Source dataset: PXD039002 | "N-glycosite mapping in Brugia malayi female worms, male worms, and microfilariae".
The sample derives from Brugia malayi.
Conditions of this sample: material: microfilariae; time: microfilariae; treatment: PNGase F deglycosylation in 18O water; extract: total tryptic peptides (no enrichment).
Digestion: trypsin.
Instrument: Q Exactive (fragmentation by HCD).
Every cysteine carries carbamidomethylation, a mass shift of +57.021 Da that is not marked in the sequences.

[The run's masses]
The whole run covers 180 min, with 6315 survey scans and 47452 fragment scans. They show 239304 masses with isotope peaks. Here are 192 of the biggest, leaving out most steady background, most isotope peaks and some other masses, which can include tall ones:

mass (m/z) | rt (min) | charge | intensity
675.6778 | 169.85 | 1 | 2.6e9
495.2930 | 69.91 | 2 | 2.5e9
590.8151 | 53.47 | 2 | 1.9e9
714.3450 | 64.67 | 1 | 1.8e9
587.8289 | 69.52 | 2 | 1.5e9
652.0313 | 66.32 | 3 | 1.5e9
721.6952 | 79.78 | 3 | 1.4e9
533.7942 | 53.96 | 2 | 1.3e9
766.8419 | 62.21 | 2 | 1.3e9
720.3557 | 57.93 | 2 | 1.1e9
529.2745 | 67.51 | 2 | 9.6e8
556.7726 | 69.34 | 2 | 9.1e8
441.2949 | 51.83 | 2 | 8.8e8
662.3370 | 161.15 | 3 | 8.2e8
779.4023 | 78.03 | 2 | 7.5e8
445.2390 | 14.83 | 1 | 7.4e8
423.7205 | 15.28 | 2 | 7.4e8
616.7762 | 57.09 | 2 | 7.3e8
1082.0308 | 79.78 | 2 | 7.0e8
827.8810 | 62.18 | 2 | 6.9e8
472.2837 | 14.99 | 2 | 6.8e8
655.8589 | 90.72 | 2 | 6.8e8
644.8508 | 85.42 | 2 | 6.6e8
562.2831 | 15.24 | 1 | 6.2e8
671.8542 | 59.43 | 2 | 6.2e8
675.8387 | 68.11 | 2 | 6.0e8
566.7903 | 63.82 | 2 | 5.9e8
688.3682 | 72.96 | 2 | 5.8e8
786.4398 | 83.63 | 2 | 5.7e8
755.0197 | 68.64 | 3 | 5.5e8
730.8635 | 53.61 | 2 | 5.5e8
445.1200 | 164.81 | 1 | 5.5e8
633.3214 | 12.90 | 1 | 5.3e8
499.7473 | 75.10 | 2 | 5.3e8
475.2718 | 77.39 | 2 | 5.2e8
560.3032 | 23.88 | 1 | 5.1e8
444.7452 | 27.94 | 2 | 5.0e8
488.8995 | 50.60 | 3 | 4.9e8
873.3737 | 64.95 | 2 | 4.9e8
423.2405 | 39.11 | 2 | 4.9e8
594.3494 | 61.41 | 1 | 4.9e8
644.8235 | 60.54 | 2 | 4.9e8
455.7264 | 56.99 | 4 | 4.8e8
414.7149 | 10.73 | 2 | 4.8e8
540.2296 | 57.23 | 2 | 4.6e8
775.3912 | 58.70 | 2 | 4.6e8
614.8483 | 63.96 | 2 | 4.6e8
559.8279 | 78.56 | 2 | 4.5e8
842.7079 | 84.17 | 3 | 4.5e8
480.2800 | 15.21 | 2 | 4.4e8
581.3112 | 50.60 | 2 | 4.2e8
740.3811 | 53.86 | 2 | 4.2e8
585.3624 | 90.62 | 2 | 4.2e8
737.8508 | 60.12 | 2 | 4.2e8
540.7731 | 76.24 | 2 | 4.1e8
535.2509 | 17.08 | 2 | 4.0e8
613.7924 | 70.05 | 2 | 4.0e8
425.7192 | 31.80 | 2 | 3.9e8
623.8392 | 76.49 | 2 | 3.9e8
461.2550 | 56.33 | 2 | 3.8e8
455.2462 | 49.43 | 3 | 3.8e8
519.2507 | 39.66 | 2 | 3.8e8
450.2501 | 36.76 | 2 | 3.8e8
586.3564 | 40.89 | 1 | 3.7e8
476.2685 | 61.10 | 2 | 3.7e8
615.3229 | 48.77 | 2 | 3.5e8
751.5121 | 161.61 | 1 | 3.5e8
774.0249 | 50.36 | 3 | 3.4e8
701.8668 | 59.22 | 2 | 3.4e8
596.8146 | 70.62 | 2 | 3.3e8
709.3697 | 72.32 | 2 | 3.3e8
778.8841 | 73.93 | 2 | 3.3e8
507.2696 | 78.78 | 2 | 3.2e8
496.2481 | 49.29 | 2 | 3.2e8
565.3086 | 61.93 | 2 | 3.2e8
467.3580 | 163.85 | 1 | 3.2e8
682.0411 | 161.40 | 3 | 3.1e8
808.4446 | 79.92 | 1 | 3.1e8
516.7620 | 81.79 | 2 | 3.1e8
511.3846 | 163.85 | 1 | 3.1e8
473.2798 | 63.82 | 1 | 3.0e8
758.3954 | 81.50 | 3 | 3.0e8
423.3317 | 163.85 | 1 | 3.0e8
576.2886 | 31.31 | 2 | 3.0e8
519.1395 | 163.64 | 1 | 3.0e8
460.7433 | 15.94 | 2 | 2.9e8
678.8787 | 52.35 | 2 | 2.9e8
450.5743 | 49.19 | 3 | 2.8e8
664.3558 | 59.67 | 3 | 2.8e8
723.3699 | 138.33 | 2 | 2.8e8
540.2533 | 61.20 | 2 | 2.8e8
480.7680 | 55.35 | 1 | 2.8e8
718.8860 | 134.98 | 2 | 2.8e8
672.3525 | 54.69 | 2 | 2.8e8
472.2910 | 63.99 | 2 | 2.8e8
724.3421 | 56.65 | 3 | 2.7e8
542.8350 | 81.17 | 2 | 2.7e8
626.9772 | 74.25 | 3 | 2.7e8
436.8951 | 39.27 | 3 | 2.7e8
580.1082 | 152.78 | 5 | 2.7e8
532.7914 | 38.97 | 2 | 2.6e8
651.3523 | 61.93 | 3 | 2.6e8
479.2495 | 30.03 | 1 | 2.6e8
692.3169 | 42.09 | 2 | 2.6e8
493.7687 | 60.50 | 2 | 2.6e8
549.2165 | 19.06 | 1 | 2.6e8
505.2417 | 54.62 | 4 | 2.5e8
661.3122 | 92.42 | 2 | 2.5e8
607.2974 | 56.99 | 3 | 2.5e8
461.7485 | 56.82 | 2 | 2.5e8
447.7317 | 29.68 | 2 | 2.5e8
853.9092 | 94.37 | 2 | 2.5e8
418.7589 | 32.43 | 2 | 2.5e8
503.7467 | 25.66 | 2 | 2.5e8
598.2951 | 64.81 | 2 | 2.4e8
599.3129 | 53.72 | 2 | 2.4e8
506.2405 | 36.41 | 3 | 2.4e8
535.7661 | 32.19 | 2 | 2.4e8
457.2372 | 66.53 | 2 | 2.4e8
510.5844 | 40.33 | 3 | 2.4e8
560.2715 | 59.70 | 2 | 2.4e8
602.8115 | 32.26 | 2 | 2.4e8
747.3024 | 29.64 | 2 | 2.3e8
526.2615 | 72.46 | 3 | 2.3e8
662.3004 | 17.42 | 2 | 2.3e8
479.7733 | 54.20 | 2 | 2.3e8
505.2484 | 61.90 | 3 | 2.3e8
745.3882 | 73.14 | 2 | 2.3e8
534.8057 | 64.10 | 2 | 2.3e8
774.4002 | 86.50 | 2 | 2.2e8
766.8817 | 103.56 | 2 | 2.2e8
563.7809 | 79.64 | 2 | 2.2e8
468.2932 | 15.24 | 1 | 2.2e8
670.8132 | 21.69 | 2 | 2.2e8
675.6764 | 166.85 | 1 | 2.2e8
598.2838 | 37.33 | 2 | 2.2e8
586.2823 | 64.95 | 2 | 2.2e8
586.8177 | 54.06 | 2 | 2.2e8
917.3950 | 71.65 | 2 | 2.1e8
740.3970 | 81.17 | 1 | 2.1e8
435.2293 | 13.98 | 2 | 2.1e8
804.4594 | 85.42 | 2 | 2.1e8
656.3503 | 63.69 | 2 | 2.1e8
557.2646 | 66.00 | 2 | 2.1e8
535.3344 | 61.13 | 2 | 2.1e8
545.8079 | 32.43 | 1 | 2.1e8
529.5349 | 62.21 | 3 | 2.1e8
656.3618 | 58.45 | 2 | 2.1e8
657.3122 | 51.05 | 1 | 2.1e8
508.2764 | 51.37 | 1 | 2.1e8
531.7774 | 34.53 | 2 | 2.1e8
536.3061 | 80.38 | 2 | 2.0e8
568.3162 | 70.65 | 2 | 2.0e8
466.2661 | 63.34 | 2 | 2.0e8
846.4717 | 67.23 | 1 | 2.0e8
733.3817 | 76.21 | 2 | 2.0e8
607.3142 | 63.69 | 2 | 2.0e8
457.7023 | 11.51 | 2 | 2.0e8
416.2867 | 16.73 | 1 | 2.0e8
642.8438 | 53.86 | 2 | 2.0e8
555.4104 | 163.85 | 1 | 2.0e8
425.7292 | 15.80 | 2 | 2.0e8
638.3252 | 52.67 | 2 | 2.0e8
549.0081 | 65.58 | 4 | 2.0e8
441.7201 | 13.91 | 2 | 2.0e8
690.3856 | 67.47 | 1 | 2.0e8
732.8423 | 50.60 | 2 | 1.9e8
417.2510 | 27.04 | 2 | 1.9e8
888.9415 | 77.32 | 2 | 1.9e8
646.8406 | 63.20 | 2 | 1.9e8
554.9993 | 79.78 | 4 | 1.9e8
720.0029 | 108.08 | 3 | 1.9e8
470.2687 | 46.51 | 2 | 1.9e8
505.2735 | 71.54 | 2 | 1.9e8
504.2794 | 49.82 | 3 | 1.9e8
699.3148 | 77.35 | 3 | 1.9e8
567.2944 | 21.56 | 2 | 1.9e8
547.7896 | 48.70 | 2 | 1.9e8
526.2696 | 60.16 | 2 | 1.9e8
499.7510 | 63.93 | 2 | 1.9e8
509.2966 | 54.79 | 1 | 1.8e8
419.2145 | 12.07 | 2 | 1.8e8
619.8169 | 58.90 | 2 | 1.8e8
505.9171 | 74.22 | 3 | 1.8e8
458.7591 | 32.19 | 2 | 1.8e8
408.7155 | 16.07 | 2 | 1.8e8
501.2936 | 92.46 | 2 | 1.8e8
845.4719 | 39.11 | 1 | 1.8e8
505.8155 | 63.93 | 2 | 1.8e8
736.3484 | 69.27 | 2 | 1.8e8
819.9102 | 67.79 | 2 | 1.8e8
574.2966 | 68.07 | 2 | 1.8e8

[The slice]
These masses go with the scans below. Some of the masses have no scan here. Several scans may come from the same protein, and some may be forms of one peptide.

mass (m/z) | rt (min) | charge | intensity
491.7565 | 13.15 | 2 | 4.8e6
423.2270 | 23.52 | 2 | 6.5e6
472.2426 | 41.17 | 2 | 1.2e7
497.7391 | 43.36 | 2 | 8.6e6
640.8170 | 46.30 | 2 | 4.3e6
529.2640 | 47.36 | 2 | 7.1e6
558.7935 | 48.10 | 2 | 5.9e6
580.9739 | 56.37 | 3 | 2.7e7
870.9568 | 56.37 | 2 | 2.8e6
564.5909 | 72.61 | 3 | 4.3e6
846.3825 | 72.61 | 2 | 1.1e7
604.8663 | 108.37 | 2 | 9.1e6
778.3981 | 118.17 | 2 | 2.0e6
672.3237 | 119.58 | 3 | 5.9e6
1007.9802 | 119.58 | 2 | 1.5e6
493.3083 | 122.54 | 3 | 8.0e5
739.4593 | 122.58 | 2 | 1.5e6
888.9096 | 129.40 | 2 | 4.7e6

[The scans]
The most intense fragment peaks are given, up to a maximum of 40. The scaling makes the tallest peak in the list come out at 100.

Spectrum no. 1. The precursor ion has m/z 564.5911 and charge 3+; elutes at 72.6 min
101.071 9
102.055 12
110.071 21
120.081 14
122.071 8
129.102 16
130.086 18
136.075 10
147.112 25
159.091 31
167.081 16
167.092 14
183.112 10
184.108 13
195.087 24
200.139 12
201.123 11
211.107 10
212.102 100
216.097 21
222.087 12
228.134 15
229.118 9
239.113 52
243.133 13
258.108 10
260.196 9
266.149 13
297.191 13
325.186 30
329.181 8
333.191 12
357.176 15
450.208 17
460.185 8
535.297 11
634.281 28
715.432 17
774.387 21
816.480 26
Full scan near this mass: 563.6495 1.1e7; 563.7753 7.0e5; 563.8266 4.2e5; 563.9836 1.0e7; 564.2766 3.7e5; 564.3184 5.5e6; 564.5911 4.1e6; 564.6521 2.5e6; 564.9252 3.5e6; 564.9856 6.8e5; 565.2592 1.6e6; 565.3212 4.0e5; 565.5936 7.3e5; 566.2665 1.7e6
Sequence: MAQEVEADALGDEWK - 90%
Ion assignments: imm W = 159.091; y5 = 634.281; y1 = 147.112; y1-NH3 = 130.086; y1-H2O = 129.102; y2 = 333.191; imm E = 102.055; imm Q = 101.071; b4 = 460.185
Another precursor seems to contribute: THPNIPNVTNLEVIK [z=3] - b2 = 239.113; y2 = 260.196; b4 = 450.208; y6 = 715.432; b7 = 774.387; y7 = 816.480

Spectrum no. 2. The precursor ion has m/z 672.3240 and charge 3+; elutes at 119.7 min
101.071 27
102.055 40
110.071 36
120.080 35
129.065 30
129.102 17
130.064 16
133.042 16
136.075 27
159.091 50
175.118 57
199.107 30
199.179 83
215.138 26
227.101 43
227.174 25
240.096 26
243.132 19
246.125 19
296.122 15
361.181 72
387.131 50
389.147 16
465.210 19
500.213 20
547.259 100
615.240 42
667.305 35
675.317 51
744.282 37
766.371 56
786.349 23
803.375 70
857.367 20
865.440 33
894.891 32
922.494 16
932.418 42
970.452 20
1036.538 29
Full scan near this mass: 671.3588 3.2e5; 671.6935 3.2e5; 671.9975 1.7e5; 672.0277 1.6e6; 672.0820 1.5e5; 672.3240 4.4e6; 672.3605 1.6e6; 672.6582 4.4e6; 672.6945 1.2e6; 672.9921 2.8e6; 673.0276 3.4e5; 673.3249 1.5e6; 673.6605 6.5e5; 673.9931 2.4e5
Sequence: LLPECLDELEQQWGER - 99%
Ion assignments: y4 = 547.259; a2 = 199.179; y3 = 361.181; y6 = 803.375; y1 = 175.118; y5 = 675.317; imm W = 159.091; internal-PEC = 387.131; internal-PE = 227.101; y7 = 932.418; internal-PECLD = 615.240; imm E = 102.055; internal-PECLDE = 744.282; y14++ = 894.891; internal-PE-CO = 199.107; imm Q = 101.071; b2 = 227.174; y6-NH3 = 786.349; b8 = 970.452; internal-LPEC = 500.213; internal-EL = 243.132; internal-CLD = 389.147; imm C(cam) = 133.042
Another precursor seems to contribute: TLEHVASIANIVVTTTGCK [z=3] - b2 = 215.138; y4 = 465.210; y6 = 667.305; y7 = 766.371; y8 = 865.440; b9 = 922.494; b10 = 1036.538

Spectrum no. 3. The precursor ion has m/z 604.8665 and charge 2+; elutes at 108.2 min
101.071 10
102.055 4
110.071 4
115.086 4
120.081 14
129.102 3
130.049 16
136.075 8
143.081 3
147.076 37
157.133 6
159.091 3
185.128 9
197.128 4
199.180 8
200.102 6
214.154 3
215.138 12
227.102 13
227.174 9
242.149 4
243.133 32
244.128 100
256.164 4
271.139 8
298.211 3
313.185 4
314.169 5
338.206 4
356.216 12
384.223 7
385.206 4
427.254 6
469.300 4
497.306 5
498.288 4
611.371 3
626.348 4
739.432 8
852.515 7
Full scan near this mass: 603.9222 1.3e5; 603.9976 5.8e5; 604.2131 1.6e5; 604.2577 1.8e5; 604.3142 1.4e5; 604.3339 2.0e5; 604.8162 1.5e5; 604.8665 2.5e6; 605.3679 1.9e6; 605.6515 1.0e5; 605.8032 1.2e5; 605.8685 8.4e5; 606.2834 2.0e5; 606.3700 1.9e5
Sequence: LELIAAQIIPQ - 99%
Ion assignments: y2 = 244.128; y1 = 147.076; b2 = 243.133; y1-NH3 = 130.049; y2-NH3 = 227.102; a2 = 215.138; b3 = 356.216; imm Q = 101.071; internal-LI = 227.174; internal-IA = 185.128; internal-LI-CO = 199.180; internal-AAQ = 271.139; b7 = 739.432; internal-IAAQ = 384.223; b8 = 852.515; internal-AQ = 200.102; internal-ELIA = 427.254; internal-IA-CO = 157.133; imm E = 102.055; b4 = 469.300; internal-AQI = 313.185; internal-AA-CO = 115.086; internal-IAA = 256.164; b3-H2O = 338.206; internal-QI = 242.149; b6 = 611.371; internal-LIA = 298.211; internal-AA = 143.081; internal-QI-CO = 214.154

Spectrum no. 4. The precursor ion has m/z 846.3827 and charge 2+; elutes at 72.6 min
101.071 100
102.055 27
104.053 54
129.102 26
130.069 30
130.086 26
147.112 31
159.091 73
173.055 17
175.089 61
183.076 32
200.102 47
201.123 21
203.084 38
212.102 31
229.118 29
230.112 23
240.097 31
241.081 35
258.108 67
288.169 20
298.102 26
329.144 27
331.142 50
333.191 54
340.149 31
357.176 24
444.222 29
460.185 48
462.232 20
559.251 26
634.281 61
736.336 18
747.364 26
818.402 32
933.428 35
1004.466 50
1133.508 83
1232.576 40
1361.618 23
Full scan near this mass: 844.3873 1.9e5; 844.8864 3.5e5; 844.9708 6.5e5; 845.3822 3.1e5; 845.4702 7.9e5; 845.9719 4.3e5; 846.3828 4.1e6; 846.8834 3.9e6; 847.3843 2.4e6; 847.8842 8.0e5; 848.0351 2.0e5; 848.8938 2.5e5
Same neutral mass as scan 1, at another charge and at about the same time. Recurring here: that scan's b4, y1, y2 and y5.
Sequence: MAQEVEADALGDEWK - 99%
Ion assignments: imm Q = 101.071; y10 = 1133.508; imm W = 159.091; internal-QE = 258.108; a2 = 175.089; y5 = 634.281; imm M = 104.053; y2 = 333.191; b3 = 331.142; y9 = 1004.466; b4 = 460.185; internal-AQ = 200.102; y11 = 1232.576; b2 = 203.084; y8 = 933.428; y7 = 818.402; internal-QE-H2O = 240.097; y1 = 147.112; y3-H2O = 444.222; internal-EV = 229.118; imm E = 102.055; internal-AQE = 329.144; y6 = 747.364; y1-NH3 = 130.086; y1-H2O = 129.102; b5 = 559.251; internal-QEV = 357.176; y12 = 1361.618; internal-QE-CO = 230.112; internal-EV-CO = 201.123; y3 = 462.232; y13-H2O++ = 736.336; internal-GD = 173.055

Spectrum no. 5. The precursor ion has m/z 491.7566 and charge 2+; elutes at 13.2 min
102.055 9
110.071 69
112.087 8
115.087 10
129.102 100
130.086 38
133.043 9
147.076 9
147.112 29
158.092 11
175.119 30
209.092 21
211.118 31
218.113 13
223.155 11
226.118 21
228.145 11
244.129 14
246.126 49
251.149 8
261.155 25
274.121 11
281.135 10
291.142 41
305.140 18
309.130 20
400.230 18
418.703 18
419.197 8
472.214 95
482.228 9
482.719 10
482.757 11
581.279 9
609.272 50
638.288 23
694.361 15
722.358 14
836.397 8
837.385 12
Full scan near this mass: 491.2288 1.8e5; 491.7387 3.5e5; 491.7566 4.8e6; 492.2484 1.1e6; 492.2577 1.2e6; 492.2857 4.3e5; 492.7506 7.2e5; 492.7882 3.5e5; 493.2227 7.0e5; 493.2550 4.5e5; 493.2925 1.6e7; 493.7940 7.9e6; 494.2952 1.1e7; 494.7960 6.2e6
Sequence: AREDHLNK - 99%
Ion assignments: y1-H2O = 129.102; b4 = 472.214; imm H = 110.071; b5 = 609.272; y1-NH3 = 130.086; b2-NH3 = 211.118; y1 = 147.112; y2 = 261.155; b5++ = 305.140; b7++ = 418.703; a6 = 694.361; b6 = 722.358; y2-NH3 = 244.129; b2 = 228.145; internal-HL-CO = 223.155; a5 = 581.279; imm E = 102.055; b7 = 836.397; internal-HL = 251.149; imm R-NH3 = 112.087

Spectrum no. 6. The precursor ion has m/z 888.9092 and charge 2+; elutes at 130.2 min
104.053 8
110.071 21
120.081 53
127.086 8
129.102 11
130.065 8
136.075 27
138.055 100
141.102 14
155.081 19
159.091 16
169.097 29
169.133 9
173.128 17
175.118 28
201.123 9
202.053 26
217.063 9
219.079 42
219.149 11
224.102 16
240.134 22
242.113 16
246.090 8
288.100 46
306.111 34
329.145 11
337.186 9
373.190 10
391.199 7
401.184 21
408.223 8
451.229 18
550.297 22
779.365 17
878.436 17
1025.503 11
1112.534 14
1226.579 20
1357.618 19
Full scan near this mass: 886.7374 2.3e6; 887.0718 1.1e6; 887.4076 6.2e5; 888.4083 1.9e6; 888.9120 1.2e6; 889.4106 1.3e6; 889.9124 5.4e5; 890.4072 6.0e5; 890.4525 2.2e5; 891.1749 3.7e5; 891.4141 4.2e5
Sequence: no confident match
Several fragments fit a peptide of similar m/z: AM(+15.99)SIMNSFVNDVFER [z=2] - y1 = 175.118; b2 = 219.079; b3 = 306.111; y3 = 451.229; y4 = 550.297; y6 = 779.365; y7 = 878.436; y8 = 1025.503; y9 = 1112.534; y10 = 1226.579; y11 = 1357.618

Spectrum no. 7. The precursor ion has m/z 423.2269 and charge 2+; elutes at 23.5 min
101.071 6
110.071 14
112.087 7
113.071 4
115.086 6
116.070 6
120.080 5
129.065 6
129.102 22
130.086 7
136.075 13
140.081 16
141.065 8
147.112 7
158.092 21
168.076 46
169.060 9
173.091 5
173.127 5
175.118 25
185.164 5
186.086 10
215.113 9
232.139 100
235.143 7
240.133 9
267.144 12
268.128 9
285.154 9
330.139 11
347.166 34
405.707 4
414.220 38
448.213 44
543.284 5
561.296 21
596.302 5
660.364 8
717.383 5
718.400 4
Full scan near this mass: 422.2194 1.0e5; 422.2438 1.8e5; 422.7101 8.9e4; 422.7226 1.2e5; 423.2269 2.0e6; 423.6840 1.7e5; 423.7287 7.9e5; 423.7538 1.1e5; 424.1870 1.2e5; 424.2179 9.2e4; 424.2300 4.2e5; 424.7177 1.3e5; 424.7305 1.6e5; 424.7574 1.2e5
Sequence: QGVLTN(+0.98)GR - 99%
Ion assignments: y2 = 232.139; b2-H2O = 168.076; y4 = 448.213; p-H2O++ = 414.220; y3 = 347.166; y1 = 175.118; a2 = 158.092; y5 = 561.296; b3-H2O = 267.144; y3-NH3 = 330.139; b2 = 186.086; b2-NH3 = 169.060; b3-NH3 = 268.128; y2-NH3 = 215.113; b3 = 285.154; y6 = 660.364; imm R-NH3 = 112.087; a1 = 101.071; b6-H2O = 596.302; y7 = 717.383; y5-H2O = 543.284

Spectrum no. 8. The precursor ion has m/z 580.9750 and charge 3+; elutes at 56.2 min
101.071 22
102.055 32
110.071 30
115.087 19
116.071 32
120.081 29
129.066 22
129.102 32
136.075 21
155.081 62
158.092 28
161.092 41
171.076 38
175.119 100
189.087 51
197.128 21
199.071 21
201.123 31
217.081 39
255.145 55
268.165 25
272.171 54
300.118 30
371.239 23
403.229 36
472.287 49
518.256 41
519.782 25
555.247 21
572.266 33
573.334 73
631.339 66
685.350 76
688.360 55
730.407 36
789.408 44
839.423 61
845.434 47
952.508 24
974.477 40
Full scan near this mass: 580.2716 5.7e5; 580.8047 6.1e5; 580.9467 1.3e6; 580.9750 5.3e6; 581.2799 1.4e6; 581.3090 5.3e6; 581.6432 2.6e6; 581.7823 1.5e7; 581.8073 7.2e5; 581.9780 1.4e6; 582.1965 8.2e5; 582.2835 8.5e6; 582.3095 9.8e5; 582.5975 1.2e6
Sequence: KGEQEIPGLTDTTVPR - 99%
Ion assignments: y1 = 175.119; b6 = 685.350; y5 = 573.334; internal-PG = 155.081; b8 = 839.423; y2-NH3 = 255.145; y6 = 688.360; y2 = 272.171; y4 = 472.287; y7 = 789.408; internal-TD = 217.081; b5 = 572.266; imm E = 102.055; internal-TV = 201.123; y1-NH3 = 158.092; internal-IPG = 268.165; y10-H2O++ = 519.782; b9 = 952.508; y3 = 371.239; imm Q = 101.071; internal-VP = 197.128; internal-TD-H2O = 199.071
Another precursor seems to contribute: TSEDVLDLDR [z=2] - b2 = 189.087; y3 = 403.229; y4 = 518.256; y5 = 631.339; y6 = 730.407; y7 = 845.434; y8 = 974.477

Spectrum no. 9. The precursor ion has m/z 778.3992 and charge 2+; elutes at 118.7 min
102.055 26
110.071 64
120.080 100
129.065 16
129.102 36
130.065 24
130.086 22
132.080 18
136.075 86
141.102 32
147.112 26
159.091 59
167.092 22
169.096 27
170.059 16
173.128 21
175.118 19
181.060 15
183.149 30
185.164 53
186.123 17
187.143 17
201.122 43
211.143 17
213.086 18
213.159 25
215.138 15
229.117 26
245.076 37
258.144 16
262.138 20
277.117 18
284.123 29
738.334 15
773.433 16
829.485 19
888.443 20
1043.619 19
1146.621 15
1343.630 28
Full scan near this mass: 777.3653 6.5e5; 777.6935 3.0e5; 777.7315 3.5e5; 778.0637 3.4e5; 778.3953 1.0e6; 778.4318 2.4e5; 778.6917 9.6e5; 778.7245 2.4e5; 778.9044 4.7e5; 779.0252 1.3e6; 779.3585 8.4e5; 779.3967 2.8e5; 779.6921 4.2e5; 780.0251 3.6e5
Sequence: VLGTEELFEYIDK - 90%
Ion assignments: imm F = 120.080; imm Y = 136.075; a2 = 185.164; y1-H2O = 129.102; y11 = 1343.630; y1 = 147.112; imm E = 102.055; b2 = 213.159; y1-NH3 = 130.086; y2 = 262.138

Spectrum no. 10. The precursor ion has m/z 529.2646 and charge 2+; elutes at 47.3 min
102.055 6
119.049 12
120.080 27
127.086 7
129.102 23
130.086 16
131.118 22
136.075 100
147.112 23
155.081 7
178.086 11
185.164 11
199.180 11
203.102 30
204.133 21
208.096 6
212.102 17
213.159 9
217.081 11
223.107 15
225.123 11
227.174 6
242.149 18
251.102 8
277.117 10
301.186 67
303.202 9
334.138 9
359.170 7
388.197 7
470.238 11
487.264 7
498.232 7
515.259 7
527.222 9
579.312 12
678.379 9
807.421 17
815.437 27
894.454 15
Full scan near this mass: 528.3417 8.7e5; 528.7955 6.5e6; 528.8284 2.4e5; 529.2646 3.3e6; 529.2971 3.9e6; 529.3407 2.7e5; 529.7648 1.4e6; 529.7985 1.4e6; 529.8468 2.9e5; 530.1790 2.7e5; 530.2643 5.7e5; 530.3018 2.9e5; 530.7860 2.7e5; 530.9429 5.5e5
Sequence: YSEVFEGVK - 99%
Ion assignments: imm Y = 136.075; imm F = 120.080; y1-H2O = 129.102; y1 = 147.112; y7 = 807.421; y1-NH3 = 130.086; y8 = 894.454; a2 = 223.107; y5 = 579.312; internal-FEG = 334.138; y3 = 303.202; y6 = 678.379; b2 = 251.102; imm E = 102.055

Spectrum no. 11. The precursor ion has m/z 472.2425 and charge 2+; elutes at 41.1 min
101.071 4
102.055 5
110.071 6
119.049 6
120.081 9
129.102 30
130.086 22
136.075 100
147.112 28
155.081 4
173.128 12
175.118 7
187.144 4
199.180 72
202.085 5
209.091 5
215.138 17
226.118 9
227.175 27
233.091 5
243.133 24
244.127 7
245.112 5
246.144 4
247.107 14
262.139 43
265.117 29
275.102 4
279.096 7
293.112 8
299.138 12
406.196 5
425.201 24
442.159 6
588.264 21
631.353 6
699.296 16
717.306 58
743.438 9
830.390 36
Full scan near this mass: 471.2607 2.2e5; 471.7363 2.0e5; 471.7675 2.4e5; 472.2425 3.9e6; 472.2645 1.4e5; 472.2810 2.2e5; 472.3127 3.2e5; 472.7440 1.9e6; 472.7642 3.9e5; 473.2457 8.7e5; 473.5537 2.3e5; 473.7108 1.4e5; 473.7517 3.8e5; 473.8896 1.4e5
Sequence: ILEYYDK - 99%
Ion assignments: imm Y = 136.075; a2 = 199.180; y5 = 717.306; y2 = 262.139; y6 = 830.390; y1-H2O = 129.102; internal-EY-CO = 265.117; y1 = 147.112; b2 = 227.175; y3 = 425.201; internal-LE = 243.133; y1-NH3 = 130.086; y4 = 588.264; internal-LE-CO = 215.138; y5-H2O = 699.296; internal-EY = 293.112; internal-YD = 279.096; y2-H2O = 244.127; internal-YYD = 442.159; internal-LEY = 406.196; imm E = 102.055; y2-NH3 = 245.112; internal-EY-H2O = 275.102

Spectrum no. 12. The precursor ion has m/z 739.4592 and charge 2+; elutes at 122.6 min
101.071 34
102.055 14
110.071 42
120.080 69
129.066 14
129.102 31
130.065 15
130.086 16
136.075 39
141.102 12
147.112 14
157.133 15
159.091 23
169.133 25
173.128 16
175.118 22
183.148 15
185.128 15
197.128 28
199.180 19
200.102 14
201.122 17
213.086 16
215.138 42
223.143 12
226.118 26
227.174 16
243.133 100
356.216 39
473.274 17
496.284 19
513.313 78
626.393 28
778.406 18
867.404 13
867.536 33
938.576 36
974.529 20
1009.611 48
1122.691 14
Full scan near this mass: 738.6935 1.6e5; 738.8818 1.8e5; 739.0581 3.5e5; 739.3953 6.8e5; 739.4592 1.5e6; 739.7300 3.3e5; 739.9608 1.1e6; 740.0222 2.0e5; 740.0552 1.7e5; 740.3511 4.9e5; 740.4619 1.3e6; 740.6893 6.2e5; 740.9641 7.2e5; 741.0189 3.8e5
Relative to scan 3, the neutral mass is about 269.19 Da heavier. Shared peaks include that scan's b2 and b3. Moved by the same mass: scan 3's y2 to 513.313 (y4 here).
Sequence: LELIAAQIIPQIR - 99%
Ion assignments: b2 = 243.133; y4 = 513.313; y9 = 1009.611; a2 = 215.138; b3 = 356.216; y8 = 938.576; imm Q = 101.071; y7 = 867.536; y5 = 626.393; internal-PQ = 226.118; y1 = 175.118; internal-LI-CO = 199.180; y4-NH3 = 496.284; internal-LI = 227.174; internal-IA = 185.128; internal-IA-CO = 157.133; imm E = 102.055; y10 = 1122.691; internal-AQ = 200.102

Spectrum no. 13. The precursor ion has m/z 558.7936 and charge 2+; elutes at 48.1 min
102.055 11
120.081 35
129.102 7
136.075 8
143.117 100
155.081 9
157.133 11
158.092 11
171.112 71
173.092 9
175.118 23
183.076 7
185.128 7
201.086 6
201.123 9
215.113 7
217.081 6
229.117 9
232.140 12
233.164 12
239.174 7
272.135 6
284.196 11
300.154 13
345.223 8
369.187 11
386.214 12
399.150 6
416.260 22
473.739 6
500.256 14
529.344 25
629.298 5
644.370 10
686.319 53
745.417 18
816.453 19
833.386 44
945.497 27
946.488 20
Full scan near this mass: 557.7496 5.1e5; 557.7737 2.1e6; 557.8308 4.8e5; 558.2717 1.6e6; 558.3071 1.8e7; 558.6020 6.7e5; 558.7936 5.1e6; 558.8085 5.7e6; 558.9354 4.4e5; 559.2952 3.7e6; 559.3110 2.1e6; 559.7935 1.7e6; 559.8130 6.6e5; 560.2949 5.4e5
Sequence: VALFGENPNR - 99%
Ion assignments: a2 = 143.117; b2 = 171.112; y6 = 686.319; y7 = 833.386; imm F = 120.081; y1 = 175.118; y4 = 500.256; y3 = 386.214; y1-NH3 = 158.092; imm E = 102.055; y3-NH3 = 369.187; b3 = 284.196; internal-AL-CO = 157.133; internal-AL = 185.128; y8++ = 473.739; y2-NH3 = 272.135; y5 = 629.298

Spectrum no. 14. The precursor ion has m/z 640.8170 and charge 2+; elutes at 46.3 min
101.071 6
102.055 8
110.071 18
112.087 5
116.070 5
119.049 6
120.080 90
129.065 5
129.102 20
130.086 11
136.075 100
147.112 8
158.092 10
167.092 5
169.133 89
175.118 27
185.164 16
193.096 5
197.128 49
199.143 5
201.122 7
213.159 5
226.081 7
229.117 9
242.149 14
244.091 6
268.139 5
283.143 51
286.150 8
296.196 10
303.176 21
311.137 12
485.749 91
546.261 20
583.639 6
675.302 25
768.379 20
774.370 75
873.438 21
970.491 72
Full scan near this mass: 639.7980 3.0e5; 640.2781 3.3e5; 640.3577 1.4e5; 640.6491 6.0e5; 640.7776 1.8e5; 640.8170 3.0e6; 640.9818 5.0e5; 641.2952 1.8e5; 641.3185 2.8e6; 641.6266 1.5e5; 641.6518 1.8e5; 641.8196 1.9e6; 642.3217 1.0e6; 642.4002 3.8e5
Sequence: FYPVVENEQR - 99%
Ion assignments: imm Y = 136.075; y8++ = 485.749; imm F = 120.080; internal-PV-CO = 169.133; y6 = 774.370; y8 = 970.491; a2 = 283.143; internal-PV = 197.128; y1 = 175.118; y5 = 675.302; y7 = 873.438; y2 = 303.176; y4 = 546.261; b2 = 311.137; y1-NH3 = 158.092; internal-PVV = 296.196; internal-VE = 229.117; y2-NH3 = 286.150; imm E = 102.055; internal-VE-CO = 201.122; internal-EN-H2O = 226.081; internal-EN = 244.091; imm Q = 101.071; imm R-NH3 = 112.087; internal-VV = 199.143

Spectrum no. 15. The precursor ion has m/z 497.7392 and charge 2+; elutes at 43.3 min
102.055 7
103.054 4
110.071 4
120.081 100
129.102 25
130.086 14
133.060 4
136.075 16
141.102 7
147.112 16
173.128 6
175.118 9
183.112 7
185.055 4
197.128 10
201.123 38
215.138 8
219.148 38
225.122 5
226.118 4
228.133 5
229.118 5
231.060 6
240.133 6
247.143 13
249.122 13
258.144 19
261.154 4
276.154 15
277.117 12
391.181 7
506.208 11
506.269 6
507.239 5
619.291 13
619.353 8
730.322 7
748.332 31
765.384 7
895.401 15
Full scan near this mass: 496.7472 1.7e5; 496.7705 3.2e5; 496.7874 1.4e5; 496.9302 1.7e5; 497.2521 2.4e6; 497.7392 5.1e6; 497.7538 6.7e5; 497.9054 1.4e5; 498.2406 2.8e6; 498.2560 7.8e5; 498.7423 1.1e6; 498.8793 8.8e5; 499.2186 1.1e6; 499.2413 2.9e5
Sequence: VFEIDDEK - 99%
Ion assignments: imm F = 120.081; internal-ID-CO = 201.123; a2 = 219.148; y6 = 748.332; y1-H2O = 129.102; y2-H2O = 258.144; y1 = 147.112; y7 = 895.401; y2 = 276.154; y1-NH3 = 130.086; y5 = 619.291; b2 = 247.143; internal-FE-CO = 249.122; internal-FE = 277.117; y4 = 506.208; y3 = 391.181; y6-H2O = 730.322; imm E = 102.055; internal-DD = 231.060; internal-ID = 229.118

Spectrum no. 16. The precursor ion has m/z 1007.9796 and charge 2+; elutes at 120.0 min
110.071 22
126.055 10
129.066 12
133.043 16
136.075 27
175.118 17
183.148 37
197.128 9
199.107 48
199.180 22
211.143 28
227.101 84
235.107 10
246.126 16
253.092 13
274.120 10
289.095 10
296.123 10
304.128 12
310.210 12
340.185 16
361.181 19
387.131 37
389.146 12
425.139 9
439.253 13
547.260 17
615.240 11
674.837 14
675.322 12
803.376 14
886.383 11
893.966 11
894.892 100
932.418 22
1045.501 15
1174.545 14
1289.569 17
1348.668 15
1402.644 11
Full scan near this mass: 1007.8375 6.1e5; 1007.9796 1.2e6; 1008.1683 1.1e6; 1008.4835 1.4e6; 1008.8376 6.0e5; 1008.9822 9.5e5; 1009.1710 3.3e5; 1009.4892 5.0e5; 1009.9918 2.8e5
Same neutral mass as scan 2, in a different charge state and at about the same time. Recurring here: scan 2's y1, y3, y4, y5, y6, y7 and y14++.
Sequence: LLPECLDELEQQWGER - 99%
Ion assignments: y14++ = 894.892; internal-PEC = 387.131; a2 = 199.180; y7 = 932.418; y3 = 361.181; y1 = 175.118; y10 = 1289.569; y4 = 547.260; imm C(cam) = 133.043; internal-LPE = 340.185; y8 = 1045.501; y6 = 803.376; y9 = 1174.545; internal-CLD = 389.146; y5 = 675.322; y14-NH3++ = 886.383; y11 = 1402.644; internal-PECLD = 615.240

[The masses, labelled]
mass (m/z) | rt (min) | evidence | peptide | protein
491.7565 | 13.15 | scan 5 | AREDHLNK | bma-vha-8
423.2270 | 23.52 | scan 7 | QGVLTN(+0.98)GR | Bma-rps-6
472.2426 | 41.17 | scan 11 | ILEYYDK | bma-vha-8
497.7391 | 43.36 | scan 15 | VFEIDDEK | Bma-rps-6
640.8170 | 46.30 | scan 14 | FYPVVENEQR | bma-kin-3
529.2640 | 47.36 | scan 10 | YSEVFEGVK | bma-kin-3
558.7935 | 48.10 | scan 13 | VALFGENPNR | bma-vha-8
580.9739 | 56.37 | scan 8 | KGEQEIPGLTDTTVPR | Bma-rps-6
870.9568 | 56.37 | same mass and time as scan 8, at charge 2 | KGEQEIPGLTDTTVPR | Bma-rps-6
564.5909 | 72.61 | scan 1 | MAQEVEADALGDEWK | Bma-rps-6
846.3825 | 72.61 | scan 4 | MAQEVEADALGDEWK | Bma-rps-6
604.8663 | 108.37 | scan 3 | LELIAAQIIPQ | bma-vha-8
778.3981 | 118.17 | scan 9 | VLGTEELFEYIDK | bma-kin-3
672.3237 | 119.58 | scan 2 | LLPECLDELEQQWGER | bma-vha-8
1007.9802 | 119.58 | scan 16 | LLPECLDELEQQWGER | bma-vha-8
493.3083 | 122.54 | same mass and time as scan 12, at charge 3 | LELIAAQIIPQIR | bma-vha-8
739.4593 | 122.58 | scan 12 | LELIAAQIIPQIR | bma-vha-8
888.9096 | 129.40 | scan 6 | not assigned | -

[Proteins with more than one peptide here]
- Scans 1, 4, 7, 8 and 15: 4 peptides of 40S ribosomal protein S6 (Bma-rps-6, A0A5S6PAU2). These scans cover residues 15-22, 32-46, 65-72 and 116-131 of its 248 residues.
- Scans 2, 3, 5, 11, 12, 13 and 16: 6 peptides of V-type proton ATPase subunit E (bma-vha-8, A0A1U7F175). These scans cover residues 53-59, 86-93, 147-162 and 200-222 of its 226 residues.
- Scans 9, 10 and 14: 3 peptides of Casein kinase II subunit alpha (bma-kin-3, A0A0K0J2Q0). These scans cover residues 61-69, 259-271 and 335-344 of its 389 residues.